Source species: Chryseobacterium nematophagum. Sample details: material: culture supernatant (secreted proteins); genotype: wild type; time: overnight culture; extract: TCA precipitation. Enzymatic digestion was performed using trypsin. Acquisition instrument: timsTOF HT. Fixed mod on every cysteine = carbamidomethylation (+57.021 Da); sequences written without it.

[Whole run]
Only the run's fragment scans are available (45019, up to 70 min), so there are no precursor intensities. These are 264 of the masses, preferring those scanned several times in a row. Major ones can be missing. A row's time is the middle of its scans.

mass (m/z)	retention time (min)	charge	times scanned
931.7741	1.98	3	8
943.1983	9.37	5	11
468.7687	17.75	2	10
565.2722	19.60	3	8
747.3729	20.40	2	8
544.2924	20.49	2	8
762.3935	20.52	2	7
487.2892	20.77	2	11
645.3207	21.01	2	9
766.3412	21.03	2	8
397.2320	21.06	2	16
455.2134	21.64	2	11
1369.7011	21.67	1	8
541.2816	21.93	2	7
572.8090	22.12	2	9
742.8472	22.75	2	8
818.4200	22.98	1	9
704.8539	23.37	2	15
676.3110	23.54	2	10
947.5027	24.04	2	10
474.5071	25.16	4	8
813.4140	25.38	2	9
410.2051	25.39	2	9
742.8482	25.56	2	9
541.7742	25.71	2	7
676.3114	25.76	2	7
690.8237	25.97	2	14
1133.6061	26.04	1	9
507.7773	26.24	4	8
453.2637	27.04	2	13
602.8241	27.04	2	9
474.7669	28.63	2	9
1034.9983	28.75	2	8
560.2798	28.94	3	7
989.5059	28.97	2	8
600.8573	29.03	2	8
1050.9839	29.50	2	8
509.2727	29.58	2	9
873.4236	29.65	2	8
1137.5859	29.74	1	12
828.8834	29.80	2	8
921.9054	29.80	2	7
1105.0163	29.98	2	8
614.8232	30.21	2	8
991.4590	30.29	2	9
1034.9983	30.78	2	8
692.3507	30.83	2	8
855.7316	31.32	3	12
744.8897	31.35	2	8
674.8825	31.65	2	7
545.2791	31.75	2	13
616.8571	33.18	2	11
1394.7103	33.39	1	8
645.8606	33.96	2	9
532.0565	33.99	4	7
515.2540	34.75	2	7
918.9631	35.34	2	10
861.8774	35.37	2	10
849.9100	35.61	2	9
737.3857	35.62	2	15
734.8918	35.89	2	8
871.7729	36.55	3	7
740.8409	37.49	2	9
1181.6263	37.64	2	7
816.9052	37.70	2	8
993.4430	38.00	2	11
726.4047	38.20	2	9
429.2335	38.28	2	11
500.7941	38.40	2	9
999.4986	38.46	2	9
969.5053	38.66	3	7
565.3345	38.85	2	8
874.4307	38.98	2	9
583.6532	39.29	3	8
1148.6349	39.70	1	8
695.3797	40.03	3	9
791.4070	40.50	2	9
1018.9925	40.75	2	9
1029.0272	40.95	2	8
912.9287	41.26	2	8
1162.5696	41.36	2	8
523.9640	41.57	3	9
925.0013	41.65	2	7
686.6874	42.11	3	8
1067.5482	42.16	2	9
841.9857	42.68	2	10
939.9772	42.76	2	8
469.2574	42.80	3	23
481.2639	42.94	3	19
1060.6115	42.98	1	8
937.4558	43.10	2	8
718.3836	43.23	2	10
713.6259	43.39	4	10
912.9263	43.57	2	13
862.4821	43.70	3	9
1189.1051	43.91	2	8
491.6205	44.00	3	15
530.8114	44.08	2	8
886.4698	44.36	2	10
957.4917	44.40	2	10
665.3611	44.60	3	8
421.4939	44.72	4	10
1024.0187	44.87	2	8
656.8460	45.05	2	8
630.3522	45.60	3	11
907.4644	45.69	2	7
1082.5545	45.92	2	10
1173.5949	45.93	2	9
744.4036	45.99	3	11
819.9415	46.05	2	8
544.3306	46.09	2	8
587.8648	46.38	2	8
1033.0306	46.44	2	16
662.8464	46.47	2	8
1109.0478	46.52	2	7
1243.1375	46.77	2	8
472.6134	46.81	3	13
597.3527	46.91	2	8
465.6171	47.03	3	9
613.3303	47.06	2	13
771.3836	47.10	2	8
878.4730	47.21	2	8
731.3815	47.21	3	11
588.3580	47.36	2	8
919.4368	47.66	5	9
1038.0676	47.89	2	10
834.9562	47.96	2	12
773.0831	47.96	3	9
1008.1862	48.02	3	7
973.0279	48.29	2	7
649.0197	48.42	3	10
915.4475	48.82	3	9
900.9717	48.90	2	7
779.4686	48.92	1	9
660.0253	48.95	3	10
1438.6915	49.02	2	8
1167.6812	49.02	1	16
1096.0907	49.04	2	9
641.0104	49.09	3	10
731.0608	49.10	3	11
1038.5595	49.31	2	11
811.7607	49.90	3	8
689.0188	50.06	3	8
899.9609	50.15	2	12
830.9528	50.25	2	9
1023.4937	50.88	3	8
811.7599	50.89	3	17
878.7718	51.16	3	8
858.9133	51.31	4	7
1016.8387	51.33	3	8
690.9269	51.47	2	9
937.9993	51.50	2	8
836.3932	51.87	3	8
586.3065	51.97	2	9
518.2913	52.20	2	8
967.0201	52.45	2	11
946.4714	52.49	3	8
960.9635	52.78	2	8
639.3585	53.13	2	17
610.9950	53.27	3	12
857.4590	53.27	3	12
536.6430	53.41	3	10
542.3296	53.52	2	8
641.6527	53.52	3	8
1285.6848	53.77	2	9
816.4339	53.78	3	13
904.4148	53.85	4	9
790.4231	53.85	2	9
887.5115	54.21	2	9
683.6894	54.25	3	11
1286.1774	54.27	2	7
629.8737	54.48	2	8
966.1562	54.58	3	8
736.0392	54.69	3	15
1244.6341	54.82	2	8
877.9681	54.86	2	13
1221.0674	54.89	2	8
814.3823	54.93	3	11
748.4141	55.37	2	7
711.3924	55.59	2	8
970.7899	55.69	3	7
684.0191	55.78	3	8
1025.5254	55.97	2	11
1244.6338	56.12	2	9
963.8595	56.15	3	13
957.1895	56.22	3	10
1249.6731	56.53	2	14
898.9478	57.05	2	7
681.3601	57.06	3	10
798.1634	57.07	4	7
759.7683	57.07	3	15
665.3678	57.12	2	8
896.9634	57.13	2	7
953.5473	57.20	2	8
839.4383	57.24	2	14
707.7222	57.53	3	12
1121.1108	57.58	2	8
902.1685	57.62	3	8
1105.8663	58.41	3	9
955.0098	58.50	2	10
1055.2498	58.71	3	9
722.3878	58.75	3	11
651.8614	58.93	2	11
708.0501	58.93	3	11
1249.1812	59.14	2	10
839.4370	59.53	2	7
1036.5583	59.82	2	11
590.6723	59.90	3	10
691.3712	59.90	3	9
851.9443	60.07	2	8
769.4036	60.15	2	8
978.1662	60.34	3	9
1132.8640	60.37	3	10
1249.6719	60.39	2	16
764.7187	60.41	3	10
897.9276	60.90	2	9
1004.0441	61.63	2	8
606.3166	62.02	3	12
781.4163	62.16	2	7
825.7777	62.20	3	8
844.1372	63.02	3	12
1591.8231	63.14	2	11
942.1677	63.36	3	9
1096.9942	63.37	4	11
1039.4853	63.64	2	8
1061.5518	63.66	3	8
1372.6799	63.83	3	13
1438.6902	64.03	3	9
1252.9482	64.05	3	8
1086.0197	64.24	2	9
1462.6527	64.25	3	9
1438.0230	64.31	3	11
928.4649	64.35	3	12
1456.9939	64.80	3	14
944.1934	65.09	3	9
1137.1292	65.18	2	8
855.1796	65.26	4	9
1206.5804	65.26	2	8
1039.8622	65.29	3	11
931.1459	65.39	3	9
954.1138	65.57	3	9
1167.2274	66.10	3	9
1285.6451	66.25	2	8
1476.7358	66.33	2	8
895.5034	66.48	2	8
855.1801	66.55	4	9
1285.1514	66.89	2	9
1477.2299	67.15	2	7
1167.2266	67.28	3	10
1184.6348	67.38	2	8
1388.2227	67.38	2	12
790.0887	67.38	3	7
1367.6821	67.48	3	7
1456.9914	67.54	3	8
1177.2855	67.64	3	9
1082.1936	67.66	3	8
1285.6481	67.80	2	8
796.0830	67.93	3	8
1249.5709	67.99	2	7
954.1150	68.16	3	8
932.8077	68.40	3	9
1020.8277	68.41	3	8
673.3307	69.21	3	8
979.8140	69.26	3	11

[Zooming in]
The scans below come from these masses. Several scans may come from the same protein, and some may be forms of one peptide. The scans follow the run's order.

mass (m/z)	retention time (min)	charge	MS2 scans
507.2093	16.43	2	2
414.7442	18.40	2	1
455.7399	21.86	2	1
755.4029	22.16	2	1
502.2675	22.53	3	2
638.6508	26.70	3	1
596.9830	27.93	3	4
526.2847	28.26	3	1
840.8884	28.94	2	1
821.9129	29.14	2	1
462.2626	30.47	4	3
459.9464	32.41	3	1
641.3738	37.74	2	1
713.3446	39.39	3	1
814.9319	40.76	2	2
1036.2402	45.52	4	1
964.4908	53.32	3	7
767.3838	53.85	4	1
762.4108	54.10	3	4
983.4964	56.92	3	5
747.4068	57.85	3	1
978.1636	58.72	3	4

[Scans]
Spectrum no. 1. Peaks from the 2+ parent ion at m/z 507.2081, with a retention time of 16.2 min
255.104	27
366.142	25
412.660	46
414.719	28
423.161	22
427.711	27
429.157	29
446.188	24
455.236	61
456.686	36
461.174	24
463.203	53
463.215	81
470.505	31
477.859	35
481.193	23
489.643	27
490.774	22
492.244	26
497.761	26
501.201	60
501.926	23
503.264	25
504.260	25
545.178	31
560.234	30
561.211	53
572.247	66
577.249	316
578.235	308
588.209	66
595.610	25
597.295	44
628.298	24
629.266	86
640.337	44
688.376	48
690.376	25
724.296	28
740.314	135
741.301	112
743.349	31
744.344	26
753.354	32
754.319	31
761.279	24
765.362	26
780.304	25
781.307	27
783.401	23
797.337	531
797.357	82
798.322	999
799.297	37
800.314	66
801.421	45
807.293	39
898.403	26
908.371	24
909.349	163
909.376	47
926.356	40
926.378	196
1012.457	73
Annotation:
* 463.203 = y_3
* 578.235 = y_4
* 741.301 = y_5
* 798.322 = y_6
* 926.378 = y_7
* 561.211 = y_4-NH3
* 909.349 = y_7-NH3
Top candidate: SQGYN(+0.98)CQR - likely; or SQ(+0.98)GYNCQR - long shot; or SQGYNCQ(+0.98)R - long shot
The site of the modification is ambiguous.

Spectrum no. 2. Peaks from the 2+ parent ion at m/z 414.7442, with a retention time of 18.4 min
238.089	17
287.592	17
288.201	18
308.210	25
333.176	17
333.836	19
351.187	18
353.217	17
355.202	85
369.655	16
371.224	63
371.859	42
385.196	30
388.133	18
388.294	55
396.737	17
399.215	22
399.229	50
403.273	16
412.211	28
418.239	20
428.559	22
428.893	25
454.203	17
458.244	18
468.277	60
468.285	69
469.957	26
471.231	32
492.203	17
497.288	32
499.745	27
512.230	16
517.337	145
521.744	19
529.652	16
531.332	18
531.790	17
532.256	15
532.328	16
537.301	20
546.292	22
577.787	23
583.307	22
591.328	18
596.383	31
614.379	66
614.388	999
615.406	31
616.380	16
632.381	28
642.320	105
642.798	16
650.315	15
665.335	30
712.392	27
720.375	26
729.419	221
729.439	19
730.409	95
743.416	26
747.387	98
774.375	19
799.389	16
Annotation:
* 388.294 = y_3
* 517.337 = y_4
* 614.388 = y_5
* 729.419 = y_6
* 596.383 = y_5-H2O
* 712.392 = y_6-NH3
* 333.176 = b_6-NH3^2
* 468.285 = PEKI internal
Top candidate: VDPEKIK - very likely

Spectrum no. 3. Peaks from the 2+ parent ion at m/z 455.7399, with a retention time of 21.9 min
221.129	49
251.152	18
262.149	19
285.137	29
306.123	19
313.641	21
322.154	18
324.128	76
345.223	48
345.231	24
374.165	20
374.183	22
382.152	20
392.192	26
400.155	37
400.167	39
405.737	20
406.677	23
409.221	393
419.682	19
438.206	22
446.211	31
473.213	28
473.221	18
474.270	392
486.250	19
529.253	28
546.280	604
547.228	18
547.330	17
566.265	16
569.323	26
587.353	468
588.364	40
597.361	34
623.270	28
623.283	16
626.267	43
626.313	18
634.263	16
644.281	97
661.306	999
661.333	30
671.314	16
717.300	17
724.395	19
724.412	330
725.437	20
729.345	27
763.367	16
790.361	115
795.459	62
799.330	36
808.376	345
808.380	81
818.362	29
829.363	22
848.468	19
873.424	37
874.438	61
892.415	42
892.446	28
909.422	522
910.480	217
Annotation:
* 345.223 = y_3
* 474.270 = y_4
* 587.353 = y_5
* 724.412 = y_6
* 795.459 = y_7
* 324.128 = b_3
* 566.265 = b_5
* 623.283 = b_6
* 306.123 = b_3-H2O
* 910.480 = precursor
Top candidate: DAHIEGIR - near certain
Probably co-isolated: TFDHFSR [z=2] - y_3 409.221, y_4 546.280, y_5 661.306, y_6 808.376

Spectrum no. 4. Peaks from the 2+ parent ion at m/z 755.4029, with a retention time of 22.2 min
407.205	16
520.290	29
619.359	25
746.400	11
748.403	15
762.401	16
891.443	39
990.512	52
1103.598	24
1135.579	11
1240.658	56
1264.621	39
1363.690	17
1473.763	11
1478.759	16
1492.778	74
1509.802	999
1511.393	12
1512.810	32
Annotation:
* 1264.621 = b_11
* 1363.690 = b_12
* 990.512 = y_9-NH3
* 1103.598 = y_10-NH3
* 746.400 = precursor-H2O^2
* 1509.802 = precursor
Top candidate: M(+15.99)KNLIAN(+0.98)TVDFVK - long shot; or M(+15.99)KN(+0.98)LIANTVDFVK - long shot
The site of the modification is ambiguous.

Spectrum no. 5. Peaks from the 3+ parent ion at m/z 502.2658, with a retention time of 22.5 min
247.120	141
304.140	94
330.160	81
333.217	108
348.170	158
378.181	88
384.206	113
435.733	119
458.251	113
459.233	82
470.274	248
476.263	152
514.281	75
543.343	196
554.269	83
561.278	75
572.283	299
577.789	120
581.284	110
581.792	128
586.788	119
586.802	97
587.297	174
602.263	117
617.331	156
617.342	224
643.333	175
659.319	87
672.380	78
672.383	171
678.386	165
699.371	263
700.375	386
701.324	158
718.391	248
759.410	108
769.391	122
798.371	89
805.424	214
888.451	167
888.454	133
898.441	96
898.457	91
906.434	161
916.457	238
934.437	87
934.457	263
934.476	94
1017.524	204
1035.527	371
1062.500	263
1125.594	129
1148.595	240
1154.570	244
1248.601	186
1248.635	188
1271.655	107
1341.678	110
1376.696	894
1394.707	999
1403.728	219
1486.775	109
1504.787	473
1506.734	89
Annotation: nothing assigned
Top candidate: not identified

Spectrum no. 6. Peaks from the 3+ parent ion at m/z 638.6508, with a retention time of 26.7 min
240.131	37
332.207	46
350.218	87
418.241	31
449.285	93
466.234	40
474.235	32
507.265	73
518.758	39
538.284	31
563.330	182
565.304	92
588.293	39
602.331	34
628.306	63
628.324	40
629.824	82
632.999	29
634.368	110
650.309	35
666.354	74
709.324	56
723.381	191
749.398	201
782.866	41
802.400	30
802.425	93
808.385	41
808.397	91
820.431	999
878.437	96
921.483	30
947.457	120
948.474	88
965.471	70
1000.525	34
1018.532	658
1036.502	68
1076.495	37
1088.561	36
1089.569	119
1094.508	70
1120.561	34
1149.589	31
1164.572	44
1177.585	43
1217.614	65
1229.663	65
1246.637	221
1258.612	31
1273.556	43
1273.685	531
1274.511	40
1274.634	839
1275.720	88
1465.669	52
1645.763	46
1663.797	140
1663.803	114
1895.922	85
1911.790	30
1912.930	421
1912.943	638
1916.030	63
Annotation:
* 418.241 = y_3
* 565.304 = y_4
* 666.354 = y_5
* 723.381 = y_6
* 820.431 = y_7
* 1036.502 = y_9
* 518.758 = y_9^2
* 1465.669 = y_13
* 782.866 = y_14^2
* 1663.797 = y_15
* 350.218 = b_3
* 449.285 = b_4
* 563.330 = b_5
* 634.368 = b_6
* 749.398 = b_7
* 878.437 = b_8
* 965.471 = b_9
* 1094.508 = b_10
* 802.425 = y_7-H2O
* 466.234 = y_8-H2O^2
* 1645.763 = y_15-H2O
* 332.207 = b_3-H2O
* 947.457 = b_9-H2O
* 474.235 = b_9-H2O^2
* 1076.495 = b_10-H2O
Top candidate: HLVVNADESEPGTFKDR - near certain

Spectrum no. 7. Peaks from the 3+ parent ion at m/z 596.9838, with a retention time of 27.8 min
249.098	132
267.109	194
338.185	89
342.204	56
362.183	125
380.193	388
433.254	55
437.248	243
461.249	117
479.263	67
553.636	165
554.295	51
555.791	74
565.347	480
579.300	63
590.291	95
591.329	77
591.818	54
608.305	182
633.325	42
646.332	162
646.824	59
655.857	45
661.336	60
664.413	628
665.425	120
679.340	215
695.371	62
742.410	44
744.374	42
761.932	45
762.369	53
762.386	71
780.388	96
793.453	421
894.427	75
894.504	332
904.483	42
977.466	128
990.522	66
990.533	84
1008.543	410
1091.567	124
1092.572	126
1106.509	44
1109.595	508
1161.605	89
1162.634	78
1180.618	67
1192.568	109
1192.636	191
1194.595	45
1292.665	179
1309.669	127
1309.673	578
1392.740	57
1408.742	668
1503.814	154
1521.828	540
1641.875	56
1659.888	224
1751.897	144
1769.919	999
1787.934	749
Annotation: nothing assigned
Top candidate: none found
Some peaks fit a peptide that may have been co-isolated: EHLVEATNTEVKVYR [z=3] - b_2 267.109, y_2 338.185, b_3 380.193, y_3 437.248, b_4 479.263, y_4 565.347, b_5 608.305, y_5 664.413, b_6 679.340, b_7 780.388, y_6 793.453, b_8 894.427, y_7 894.504, y_8 1008.543, y_9 1109.595, y_11 1309.673, y_12 1408.742, y_13 1521.828

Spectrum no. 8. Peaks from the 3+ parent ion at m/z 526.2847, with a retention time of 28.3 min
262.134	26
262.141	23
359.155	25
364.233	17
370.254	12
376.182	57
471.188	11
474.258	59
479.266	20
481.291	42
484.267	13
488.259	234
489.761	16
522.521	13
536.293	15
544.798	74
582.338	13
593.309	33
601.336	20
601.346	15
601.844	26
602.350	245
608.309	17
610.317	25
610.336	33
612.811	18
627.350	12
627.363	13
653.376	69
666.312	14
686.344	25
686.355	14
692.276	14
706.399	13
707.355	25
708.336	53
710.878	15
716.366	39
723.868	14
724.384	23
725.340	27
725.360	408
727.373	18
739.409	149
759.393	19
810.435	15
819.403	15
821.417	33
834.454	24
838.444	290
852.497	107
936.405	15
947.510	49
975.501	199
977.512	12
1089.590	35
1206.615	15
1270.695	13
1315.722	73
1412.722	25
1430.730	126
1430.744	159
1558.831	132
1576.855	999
Annotation:
* 262.141 = y_2
* 376.182 = y_3
* 602.350 = y_5
* 739.409 = y_6
* 852.497 = y_7
* 484.267 = y_8^2
* 612.811 = y_10^2
* 710.878 = y_12^2
* 481.291 = b_4
* 610.336 = b_5
* 725.360 = b_6
* 838.444 = b_7
* 975.501 = b_8
* 488.259 = b_8^2
* 544.798 = b_9^2
* 601.336 = b_10^2
* 1315.722 = b_11
* 1430.744 = b_12
* 359.155 = y_3-NH3
* 1206.615 = y_10-H2O
* 593.309 = b_5-NH3
* 707.355 = b_6-H2O
* 708.336 = b_6-NH3
* 821.417 = b_7-NH3
* 536.293 = b_9-NH3^2
* 1412.722 = b_12-H2O
* 582.338 = a_5
* 947.510 = a_8
* 1576.855 = precursor
* 364.233 = LHL internal
* 479.266 = DLHL internal
Top candidate: RPVQEDLHLINDK - near certain

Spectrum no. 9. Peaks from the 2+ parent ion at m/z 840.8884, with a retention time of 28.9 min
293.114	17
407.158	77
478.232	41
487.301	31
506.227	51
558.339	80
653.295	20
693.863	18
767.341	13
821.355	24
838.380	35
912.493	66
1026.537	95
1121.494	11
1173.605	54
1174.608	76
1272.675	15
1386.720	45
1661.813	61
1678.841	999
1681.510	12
Annotation: nothing assigned
Top candidate: not identified
Some peaks fit a peptide that may have been co-isolated: YENVFNAPADAPSKR [z=2] - b_2 293.114, b_3 407.158, y_4 487.301, b_4 506.227, y_5 558.339, b_5 653.295, b_6 767.341, y_9 912.493, y_10 1026.537, b_10 1121.494, y_11 1173.605, y_12 1272.675, y_13 1386.720

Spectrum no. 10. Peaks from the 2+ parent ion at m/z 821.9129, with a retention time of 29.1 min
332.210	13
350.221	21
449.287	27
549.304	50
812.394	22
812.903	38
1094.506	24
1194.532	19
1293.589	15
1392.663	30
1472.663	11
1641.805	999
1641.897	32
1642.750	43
Relative to scan 6, this peptide measures about 271.12 Da lighter. Recurring here: scan 6's b_3, b_4 and b_10. Moved by the same mass: that scan's y_7 to 549.304 (y_5 here), y_13 to 1194.532 (y_11 here), y_15 to 1392.663 (y_13 here).
Annotation:
* 549.304 = y_5
* 1194.532 = y_11
* 1293.589 = y_12
* 1392.663 = y_13
* 350.221 = b_3
* 449.287 = b_4
* 1094.506 = b_10
* 332.210 = b_3-H2O
* 812.903 = precursor-H2O^2
Top candidate: HLVVNADESEPGTFK - very likely

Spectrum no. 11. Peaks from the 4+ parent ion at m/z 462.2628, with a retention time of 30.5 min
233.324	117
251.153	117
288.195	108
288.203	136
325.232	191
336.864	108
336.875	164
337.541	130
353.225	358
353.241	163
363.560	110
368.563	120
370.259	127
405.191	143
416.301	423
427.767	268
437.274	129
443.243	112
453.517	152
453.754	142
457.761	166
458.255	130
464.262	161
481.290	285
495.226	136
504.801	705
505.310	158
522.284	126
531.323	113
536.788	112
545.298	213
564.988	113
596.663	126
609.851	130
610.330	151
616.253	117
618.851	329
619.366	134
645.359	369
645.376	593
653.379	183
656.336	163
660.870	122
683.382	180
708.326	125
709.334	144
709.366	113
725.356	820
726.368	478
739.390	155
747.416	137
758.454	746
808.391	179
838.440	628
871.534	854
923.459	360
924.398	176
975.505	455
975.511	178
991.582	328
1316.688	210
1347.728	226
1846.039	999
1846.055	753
Compared with scan 8, this peptide measures about 269.19 Da heavier. Shared peaks include scan 8's b_4, b_5, b_6, b_7 and b_8. Shifted by that mass, divided by the ion's charge: that scan's y_2 to 531.323 (y_4 here), y_3 to 645.376 (y_5 here), y_5 to 871.534 (y_7 here), y_8^2 to 618.851 (y_10^2 here), y_10^2 to 747.416 (y_12^2 here).
Annotation:
* 288.203 = y_2
* 416.301 = y_3
* 531.323 = y_4
* 645.376 = y_5
* 758.454 = y_6
* 871.534 = y_7
* 504.801 = y_8^2
* 336.875 = y_8^3
* 618.851 = y_10^2
* 683.382 = y_11^2
* 747.416 = y_12^2
* 353.225 = b_3
* 481.290 = b_4
* 610.330 = b_5
* 725.356 = b_6
* 838.440 = b_7
* 975.505 = b_8
* 991.582 = y_8-NH3
* 609.851 = y_10-H2O^2
* 1347.728 = y_11-H2O
* 464.262 = b_4-NH3
* 708.326 = b_6-NH3
* 325.232 = a_3
* 457.761 = precursor-H2O^4
* 1846.039 = precursor
Top candidate: RPVQEDLHLINDKIR - near certain

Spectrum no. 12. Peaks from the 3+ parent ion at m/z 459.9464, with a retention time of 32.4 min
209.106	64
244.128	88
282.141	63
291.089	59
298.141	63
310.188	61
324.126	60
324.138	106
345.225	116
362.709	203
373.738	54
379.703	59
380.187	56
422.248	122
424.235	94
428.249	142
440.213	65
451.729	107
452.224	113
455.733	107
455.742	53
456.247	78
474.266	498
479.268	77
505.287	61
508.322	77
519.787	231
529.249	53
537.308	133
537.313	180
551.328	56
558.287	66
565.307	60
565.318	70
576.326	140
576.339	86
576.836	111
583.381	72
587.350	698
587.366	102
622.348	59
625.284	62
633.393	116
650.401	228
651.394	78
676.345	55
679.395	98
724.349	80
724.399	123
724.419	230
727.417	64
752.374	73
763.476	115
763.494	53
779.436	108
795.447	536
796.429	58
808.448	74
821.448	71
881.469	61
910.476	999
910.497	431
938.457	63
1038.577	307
Compared with scan 3, this peptide measures about 467.35 Da heavier. The peaks in common include scan 3's y_3, y_4, y_5, y_6 and y_7.
Annotation:
* 345.225 = y_3
* 474.266 = y_4
* 587.350 = y_5
* 724.419 = y_6
* 362.709 = y_6^2
* 795.447 = y_7
* 910.476 = y_8
* 455.742 = y_8^2
* 1038.577 = y_9
* 519.787 = y_9^2
* 576.326 = y_10^2
* 422.248 = y_11^3
* 583.381 = b_5
* 537.308 = b_10-NH3^2
* 244.128 = KD internal
* 428.249 = LKDA internal
* 452.224 = KDAH internal
Top candidate: LLLKDAHIEGIR - near certain

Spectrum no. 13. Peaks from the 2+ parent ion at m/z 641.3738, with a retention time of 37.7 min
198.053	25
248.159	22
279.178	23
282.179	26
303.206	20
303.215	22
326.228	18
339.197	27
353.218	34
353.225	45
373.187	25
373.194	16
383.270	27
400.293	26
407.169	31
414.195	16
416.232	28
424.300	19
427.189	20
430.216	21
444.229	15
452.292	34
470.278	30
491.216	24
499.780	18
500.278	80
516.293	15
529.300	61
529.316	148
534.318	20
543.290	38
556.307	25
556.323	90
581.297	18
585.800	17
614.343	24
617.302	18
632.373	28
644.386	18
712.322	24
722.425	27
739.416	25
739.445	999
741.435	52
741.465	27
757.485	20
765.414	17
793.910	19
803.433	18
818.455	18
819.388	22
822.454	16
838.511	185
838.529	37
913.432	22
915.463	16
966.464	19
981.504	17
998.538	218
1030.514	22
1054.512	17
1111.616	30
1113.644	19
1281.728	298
Annotation:
* 303.215 = y_2
* 529.316 = y_4
* 739.445 = y_6
* 838.511 = y_7
* 998.538 = y_8
* 499.780 = y_8^2
* 1111.616 = y_9
* 556.323 = y_9^2
* 444.229 = b_4
* 543.290 = b_5
* 722.425 = y_6-NH3
* 981.504 = y_8-NH3
* 416.232 = a_4
* 632.373 = precursor-H2O^2
* 1281.728 = precursor
* 373.194 = ICV internal
Top candidate: GLICVPLPEKR - near certain

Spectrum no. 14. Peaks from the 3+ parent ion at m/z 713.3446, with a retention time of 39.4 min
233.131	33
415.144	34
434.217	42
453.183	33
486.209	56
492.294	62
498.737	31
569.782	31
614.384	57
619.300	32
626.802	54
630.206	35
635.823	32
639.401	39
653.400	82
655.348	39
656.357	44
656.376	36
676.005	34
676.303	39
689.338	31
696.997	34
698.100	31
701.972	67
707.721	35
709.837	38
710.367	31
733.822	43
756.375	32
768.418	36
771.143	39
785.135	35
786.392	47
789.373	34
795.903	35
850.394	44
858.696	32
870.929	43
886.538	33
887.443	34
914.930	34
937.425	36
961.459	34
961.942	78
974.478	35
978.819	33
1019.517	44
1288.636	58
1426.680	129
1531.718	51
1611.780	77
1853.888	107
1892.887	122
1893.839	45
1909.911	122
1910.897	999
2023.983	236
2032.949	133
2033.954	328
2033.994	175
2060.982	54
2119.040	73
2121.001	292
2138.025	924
Annotation:
* 492.294 = y_4
* 655.348 = y_5
* 786.392 = y_6
* 887.443 = y_7
* 974.478 = y_8
* 1288.636 = y_11
* 1611.780 = y_13
* 1853.888 = y_15
* 1910.897 = y_16
* 2023.983 = y_17
* 850.394 = b_7
* 635.823 = y_11-H2O^2
* 1892.887 = y_16-H2O
* 733.822 = b_13-NH3^2
* 2138.025 = precursor
* 453.183 = TMYG internal
* 486.209 = GNQW internal
Top candidate: NIGNQWHADKSTMYGIFR - near certain

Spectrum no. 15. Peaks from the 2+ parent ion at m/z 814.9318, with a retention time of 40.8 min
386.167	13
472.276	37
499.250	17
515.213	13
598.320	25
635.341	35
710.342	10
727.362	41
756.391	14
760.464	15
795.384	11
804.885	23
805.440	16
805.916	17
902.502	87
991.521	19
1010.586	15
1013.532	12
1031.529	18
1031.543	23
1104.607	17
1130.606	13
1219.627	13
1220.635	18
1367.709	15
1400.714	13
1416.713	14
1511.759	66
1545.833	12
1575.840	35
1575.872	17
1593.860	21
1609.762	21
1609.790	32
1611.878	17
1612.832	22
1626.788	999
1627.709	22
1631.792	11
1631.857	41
Annotation:
* 472.276 = y_4
* 635.341 = y_5
* 805.440 = y_7
* 902.502 = y_8
* 1031.543 = y_9
* 1130.606 = y_10
* 1416.713 = y_13
* 499.250 = b_5
* 598.320 = b_6
* 727.362 = b_7
* 1367.709 = b_13
* 1013.532 = y_9-H2O
* 710.342 = b_7-NH3
* 805.916 = precursor-H2O^2
Top candidate: LVGDNVEPGIYPIDK - near certain

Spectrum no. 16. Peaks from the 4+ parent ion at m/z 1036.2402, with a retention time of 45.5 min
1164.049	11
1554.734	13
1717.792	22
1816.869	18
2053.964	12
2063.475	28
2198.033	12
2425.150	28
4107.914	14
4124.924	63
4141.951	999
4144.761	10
Annotation:
* 2053.964 = y_17
* 2198.033 = y_19
* 2425.150 = y_21
* 1554.734 = b_14
* 1717.792 = b_15
* 1816.869 = b_16
* 4141.951 = precursor
Top candidate: EGVIRPVGM(+15.99)EQNNNYVQSGTGYYSYYFPTHDIGITR - toss-up

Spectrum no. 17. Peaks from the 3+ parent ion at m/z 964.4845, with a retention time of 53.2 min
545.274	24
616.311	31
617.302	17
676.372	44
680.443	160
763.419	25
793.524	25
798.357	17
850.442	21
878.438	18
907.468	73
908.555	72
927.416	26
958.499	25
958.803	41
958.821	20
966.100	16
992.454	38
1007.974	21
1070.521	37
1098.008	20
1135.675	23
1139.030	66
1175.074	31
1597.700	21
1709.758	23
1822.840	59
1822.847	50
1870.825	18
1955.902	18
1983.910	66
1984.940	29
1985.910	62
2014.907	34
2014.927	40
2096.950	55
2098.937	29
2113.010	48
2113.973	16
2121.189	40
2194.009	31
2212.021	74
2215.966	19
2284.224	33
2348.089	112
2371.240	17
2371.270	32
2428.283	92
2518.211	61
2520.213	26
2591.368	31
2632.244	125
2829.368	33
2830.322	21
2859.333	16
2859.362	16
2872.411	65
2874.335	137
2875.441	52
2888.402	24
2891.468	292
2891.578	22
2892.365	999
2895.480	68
Annotation:
* 680.443 = y_6
* 793.524 = y_7
* 908.555 = y_8
* 1135.675 = y_10
* 2121.189 = y_19
* 2284.224 = y_20
* 2371.270 = y_21
* 2428.283 = y_22
* 2591.368 = y_23
* 1870.825 = b_17
* 1983.910 = b_18
* 992.454 = b_18^2
* 2098.937 = b_19
* 2212.021 = b_20
* 927.416 = b_17-NH3^2
* 2194.009 = b_20-H2O
* 1098.008 = b_20-NH3^2
* 1955.902 = a_18
* 958.499 = precursor-H2O^3
* 958.821 = precursor-NH3^3
* 2891.468 = precursor
Top candidate: GNEYGSYSISHPSLYTNIDLPPVVIR - very likely
Probably co-isolated: M(+15.99)LNGLAYVSYHTNDNLYGSSPYGALR [z=3] - b_5 545.274, b_6 616.311, y_6 676.372, y_8 850.442, b_8 878.438, y_9 907.468, y_10 1070.521, b_15 1709.758, b_16 1822.840, b_17 1985.910, y_18 2014.927, y_21 2348.089, y_23 2518.211, y_24 2632.244

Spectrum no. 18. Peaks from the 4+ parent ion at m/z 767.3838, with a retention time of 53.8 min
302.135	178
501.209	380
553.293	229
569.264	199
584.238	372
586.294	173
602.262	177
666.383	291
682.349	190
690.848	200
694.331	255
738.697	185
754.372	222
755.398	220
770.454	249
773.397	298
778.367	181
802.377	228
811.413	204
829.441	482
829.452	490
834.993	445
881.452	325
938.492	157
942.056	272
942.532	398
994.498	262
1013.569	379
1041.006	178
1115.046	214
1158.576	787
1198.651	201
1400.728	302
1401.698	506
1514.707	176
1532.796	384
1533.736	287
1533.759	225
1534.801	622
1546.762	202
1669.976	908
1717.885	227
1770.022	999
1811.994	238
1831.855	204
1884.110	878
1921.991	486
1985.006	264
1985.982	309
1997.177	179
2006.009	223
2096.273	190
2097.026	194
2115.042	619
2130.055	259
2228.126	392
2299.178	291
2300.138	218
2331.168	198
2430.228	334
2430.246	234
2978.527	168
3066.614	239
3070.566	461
Annotation: nothing assigned
Top candidate: none found

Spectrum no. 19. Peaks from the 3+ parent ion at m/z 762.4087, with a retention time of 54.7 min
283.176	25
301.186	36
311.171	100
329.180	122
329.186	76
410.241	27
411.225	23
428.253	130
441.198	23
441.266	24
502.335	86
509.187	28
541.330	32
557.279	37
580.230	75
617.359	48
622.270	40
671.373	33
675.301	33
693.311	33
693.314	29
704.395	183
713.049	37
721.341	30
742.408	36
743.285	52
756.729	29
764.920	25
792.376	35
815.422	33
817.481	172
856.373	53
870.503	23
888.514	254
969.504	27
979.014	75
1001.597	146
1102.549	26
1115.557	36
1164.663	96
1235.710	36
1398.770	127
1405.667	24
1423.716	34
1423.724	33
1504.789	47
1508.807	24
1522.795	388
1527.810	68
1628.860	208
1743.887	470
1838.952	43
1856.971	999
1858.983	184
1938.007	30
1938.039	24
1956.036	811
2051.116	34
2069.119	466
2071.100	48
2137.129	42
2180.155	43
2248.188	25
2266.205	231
Annotation:
* 502.335 = y_5
* 617.359 = y_6
* 704.395 = y_7
* 817.481 = y_8
* 888.514 = y_9
* 1001.597 = y_10
* 1164.663 = y_11
* 1235.710 = y_12
* 1398.770 = y_13
* 1527.810 = y_14
* 1628.860 = y_15
* 1743.887 = y_16
* 1856.971 = y_17
* 1956.036 = y_18
* 2069.119 = y_19
* 329.180 = b_3
* 428.253 = b_4
* 541.330 = b_5
* 870.503 = y_9-H2O
* 1838.952 = y_17-H2O
* 1938.007 = y_18-H2O
* 969.504 = y_18-H2O^2
* 2051.116 = y_19-H2O
* 311.171 = b_3-H2O
* 410.241 = b_4-H2O
* 411.225 = b_4-NH3
* 1102.549 = b_10-H2O
* 301.186 = a_3
* 509.187 = DTEY internal
Top candidate: NTLVLDTEYAYIALSDKGVAK picked at isotope +1 - very likely

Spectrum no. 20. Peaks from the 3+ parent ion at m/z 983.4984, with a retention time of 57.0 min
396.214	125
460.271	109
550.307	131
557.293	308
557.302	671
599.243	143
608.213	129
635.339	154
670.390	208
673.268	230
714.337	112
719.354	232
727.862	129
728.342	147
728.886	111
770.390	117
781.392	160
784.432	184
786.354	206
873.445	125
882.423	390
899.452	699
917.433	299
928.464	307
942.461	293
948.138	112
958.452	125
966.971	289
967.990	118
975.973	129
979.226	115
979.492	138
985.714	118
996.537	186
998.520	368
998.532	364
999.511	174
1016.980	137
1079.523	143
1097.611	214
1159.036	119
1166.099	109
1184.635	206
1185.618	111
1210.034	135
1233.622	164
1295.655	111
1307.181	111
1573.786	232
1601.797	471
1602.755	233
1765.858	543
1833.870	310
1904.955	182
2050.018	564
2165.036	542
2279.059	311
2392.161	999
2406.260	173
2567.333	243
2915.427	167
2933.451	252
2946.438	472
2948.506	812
Annotation:
* 557.302 = y_5
* 670.390 = y_6
* 784.432 = y_7
* 899.452 = y_8
* 998.532 = y_9
* 1097.611 = y_10
* 1184.635 = y_11
* 2567.333 = y_22
* 673.268 = b_5
* 786.354 = b_6
* 942.461 = b_7
* 727.862 = b_12^2
* 1601.797 = b_13
* 975.973 = b_16^2
* 2050.018 = b_17
* 2165.036 = b_18
* 2279.059 = b_19
* 2392.161 = b_20
* 882.423 = y_8-NH3
* 719.354 = b_12-NH3^2
* 1833.870 = b_15-H2O
* 917.433 = b_15-H2O^2
* 966.971 = b_16-H2O^2
* 1016.980 = b_17-NH3^2
* 1573.786 = a_13
Top candidate: AYM(+15.99)YQIRPTISNFYSVVDNLPVGER - near certain

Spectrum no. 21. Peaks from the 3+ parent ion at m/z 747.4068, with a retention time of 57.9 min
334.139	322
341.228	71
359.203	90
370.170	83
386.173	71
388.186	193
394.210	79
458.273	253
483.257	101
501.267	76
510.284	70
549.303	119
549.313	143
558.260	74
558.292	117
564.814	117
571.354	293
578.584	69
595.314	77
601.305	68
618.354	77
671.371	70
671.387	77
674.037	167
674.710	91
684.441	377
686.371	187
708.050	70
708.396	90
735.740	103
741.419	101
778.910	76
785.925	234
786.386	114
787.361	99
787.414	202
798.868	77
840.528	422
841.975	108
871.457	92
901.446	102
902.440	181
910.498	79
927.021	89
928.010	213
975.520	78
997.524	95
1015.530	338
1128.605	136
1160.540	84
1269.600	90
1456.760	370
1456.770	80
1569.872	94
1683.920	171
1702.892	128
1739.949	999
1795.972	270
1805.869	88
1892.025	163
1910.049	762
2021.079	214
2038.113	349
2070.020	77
Annotation:
* 549.313 = y_4
* 686.371 = y_5
* 787.414 = y_6
* 394.210 = y_6^2
* 902.440 = y_7
* 1015.530 = y_8
* 1128.605 = y_9
* 564.814 = y_9^2
* 1456.760 = y_12
* 841.975 = y_14^2
* 1739.949 = y_15
* 927.021 = y_16^2
* 1910.049 = y_17
* 2038.113 = y_18
* 388.186 = b_4
* 501.267 = b_5
* 558.292 = b_6
* 671.371 = b_7
* 997.524 = y_8-H2O
* 1892.025 = y_17-H2O
* 2021.079 = y_18-NH3
* 370.170 = b_4-H2O
* 483.257 = b_5-H2O
Top candidate: TTQGLGLIDNVIIDTHFVQR - near certain
Probably co-isolated: AFDLPNGAPYNLQGVIIVPSR [z=3] - b_3 334.139, y_3 359.203, y_4 458.273, y_5 571.354, y_6 684.441, y_8 840.528, b_11 1160.540

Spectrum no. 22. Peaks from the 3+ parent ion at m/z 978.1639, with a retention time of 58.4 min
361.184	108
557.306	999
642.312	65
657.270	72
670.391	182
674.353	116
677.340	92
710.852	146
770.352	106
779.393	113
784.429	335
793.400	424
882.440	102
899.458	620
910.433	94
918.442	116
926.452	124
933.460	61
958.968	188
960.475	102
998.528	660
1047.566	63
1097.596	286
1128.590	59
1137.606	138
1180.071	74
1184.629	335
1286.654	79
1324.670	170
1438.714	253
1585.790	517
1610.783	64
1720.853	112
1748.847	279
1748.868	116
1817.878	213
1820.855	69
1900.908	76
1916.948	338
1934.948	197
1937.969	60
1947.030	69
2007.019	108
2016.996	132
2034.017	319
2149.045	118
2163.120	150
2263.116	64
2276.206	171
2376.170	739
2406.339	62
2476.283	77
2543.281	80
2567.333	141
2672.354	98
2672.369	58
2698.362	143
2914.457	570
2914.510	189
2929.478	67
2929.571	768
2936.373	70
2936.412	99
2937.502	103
Relative to scan 20, the neutral mass is about 16.00 Da lighter. Recurring here: scan 20's y_5, y_6, y_7, y_8, y_9, y_10, y_11 and y_22. Moved by the same mass: that scan's b_5 to 657.270, b_6 to 770.352, b_7 to 926.452, b_13 to 1585.790, b_17 to 2034.017.
Annotation:
* 361.184 = y_3
* 557.306 = y_5
* 670.391 = y_6
* 784.429 = y_7
* 899.458 = y_8
* 998.528 = y_9
* 1097.596 = y_10
* 1184.629 = y_11
* 674.353 = y_12^2
* 2007.019 = y_18
* 2163.120 = y_19
* 2276.206 = y_20
* 2567.333 = y_22
* 2698.362 = y_23
* 657.270 = b_5
* 770.352 = b_6
* 926.452 = b_7
* 1324.670 = b_11
* 1438.714 = b_12
* 1585.790 = b_13
* 793.400 = b_13^2
* 1748.847 = b_14
* 918.442 = b_15^2
* 1934.948 = b_16
* 2034.017 = b_17
* 2149.045 = b_18
* 2376.170 = b_20
* 1286.654 = b_22^2
* 882.440 = y_8-NH3
* 710.852 = b_12-H2O^2
* 1817.878 = b_15-H2O
* 1916.948 = b_16-H2O
* 958.968 = b_16-H2O^2
* 2016.996 = b_17-NH3
* 1180.071 = b_20-NH3^2
* 1720.853 = a_14
Top candidate: AYMYQIRPTISNFYSVVDNLPVGER - near certain

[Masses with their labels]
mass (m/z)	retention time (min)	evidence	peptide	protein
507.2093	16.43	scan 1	SQGYN(+0.98)CQR (site uncertain)	Uncharacterized protein (A0A3M7L8V1)
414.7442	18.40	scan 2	VDPEKIK	Uncharacterized protein (A0A3M7L829)
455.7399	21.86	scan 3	DAHIEGIR	nuoF
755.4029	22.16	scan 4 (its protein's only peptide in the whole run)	M(+15.99)KNLIAN(+0.98)TVDFVK (only a guess)	HD domain-containing protein (A0A3M7LCD6), if the peptide is right (rests on one peptide)
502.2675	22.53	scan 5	no label	-
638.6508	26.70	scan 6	HLVVNADESEPGTFKDR	nuoF
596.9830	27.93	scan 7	no label	-
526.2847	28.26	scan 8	RPVQEDLHLINDK	infC
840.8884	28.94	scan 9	no label	-
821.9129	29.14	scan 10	HLVVNADESEPGTFK	nuoF
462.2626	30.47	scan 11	RPVQEDLHLINDKIR	infC
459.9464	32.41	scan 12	LLLKDAHIEGIR	nuoF
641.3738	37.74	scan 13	GLICVPLPEKR	ribB
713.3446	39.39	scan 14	NIGNQWHADKSTMYGIFR	RHS repeat-associated core domain-containing protein (A0A3M7L6U1)
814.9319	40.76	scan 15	LVGDNVEPGIYPIDK	infC
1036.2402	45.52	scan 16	EGVIRPVGM(+15.99)EQNNNYVQSGTGYYSYYFPTHDIGITR (uncertain)	Uncharacterized protein (A0A3M7L8V1), if the peptide is right
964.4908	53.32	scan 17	GNEYGSYSISHPSLYTNIDLPPVVIR	Uncharacterized protein (A0A3M7L8V1)
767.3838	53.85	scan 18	no label	-
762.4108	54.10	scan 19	NTLVLDTEYAYIALSDKGVAK picked at isotope +1	Uncharacterized protein (A0A3M7LFH3)
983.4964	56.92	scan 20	AYM(+15.99)YQIRPTISNFYSVVDNLPVGER	Uncharacterized protein (A0A3M7L8V1)
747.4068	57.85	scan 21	TTQGLGLIDNVIIDTHFVQR	Cyanophycinase (A0A3M7TK37)
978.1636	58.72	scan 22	AYMYQIRPTISNFYSVVDNLPVGER	Uncharacterized protein (A0A3M7L8V1)

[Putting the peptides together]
- Scans 1, 17, 20 and 22: 3 peptides of Uncharacterized protein (D1632_12555, A0A3M7L8V1). These scans cover residues 47-72, 170-194 and 268-275 of its 278 residues. Scan 16 may belong here too.
- Scans 3, 6, 10 and 12: 4 peptides of NADH-quinone oxidoreductase subunit F (nuoF, A0A3M7TES4). These scans cover residues 5-16 and 76-92 of its 452 residues.
- Scans 8, 11 and 15: 3 peptides of Translation initiation factor IF-3 (infC, A0A3M7LF13). These scans cover residues 13-27 and 33-47 of its 186 residues.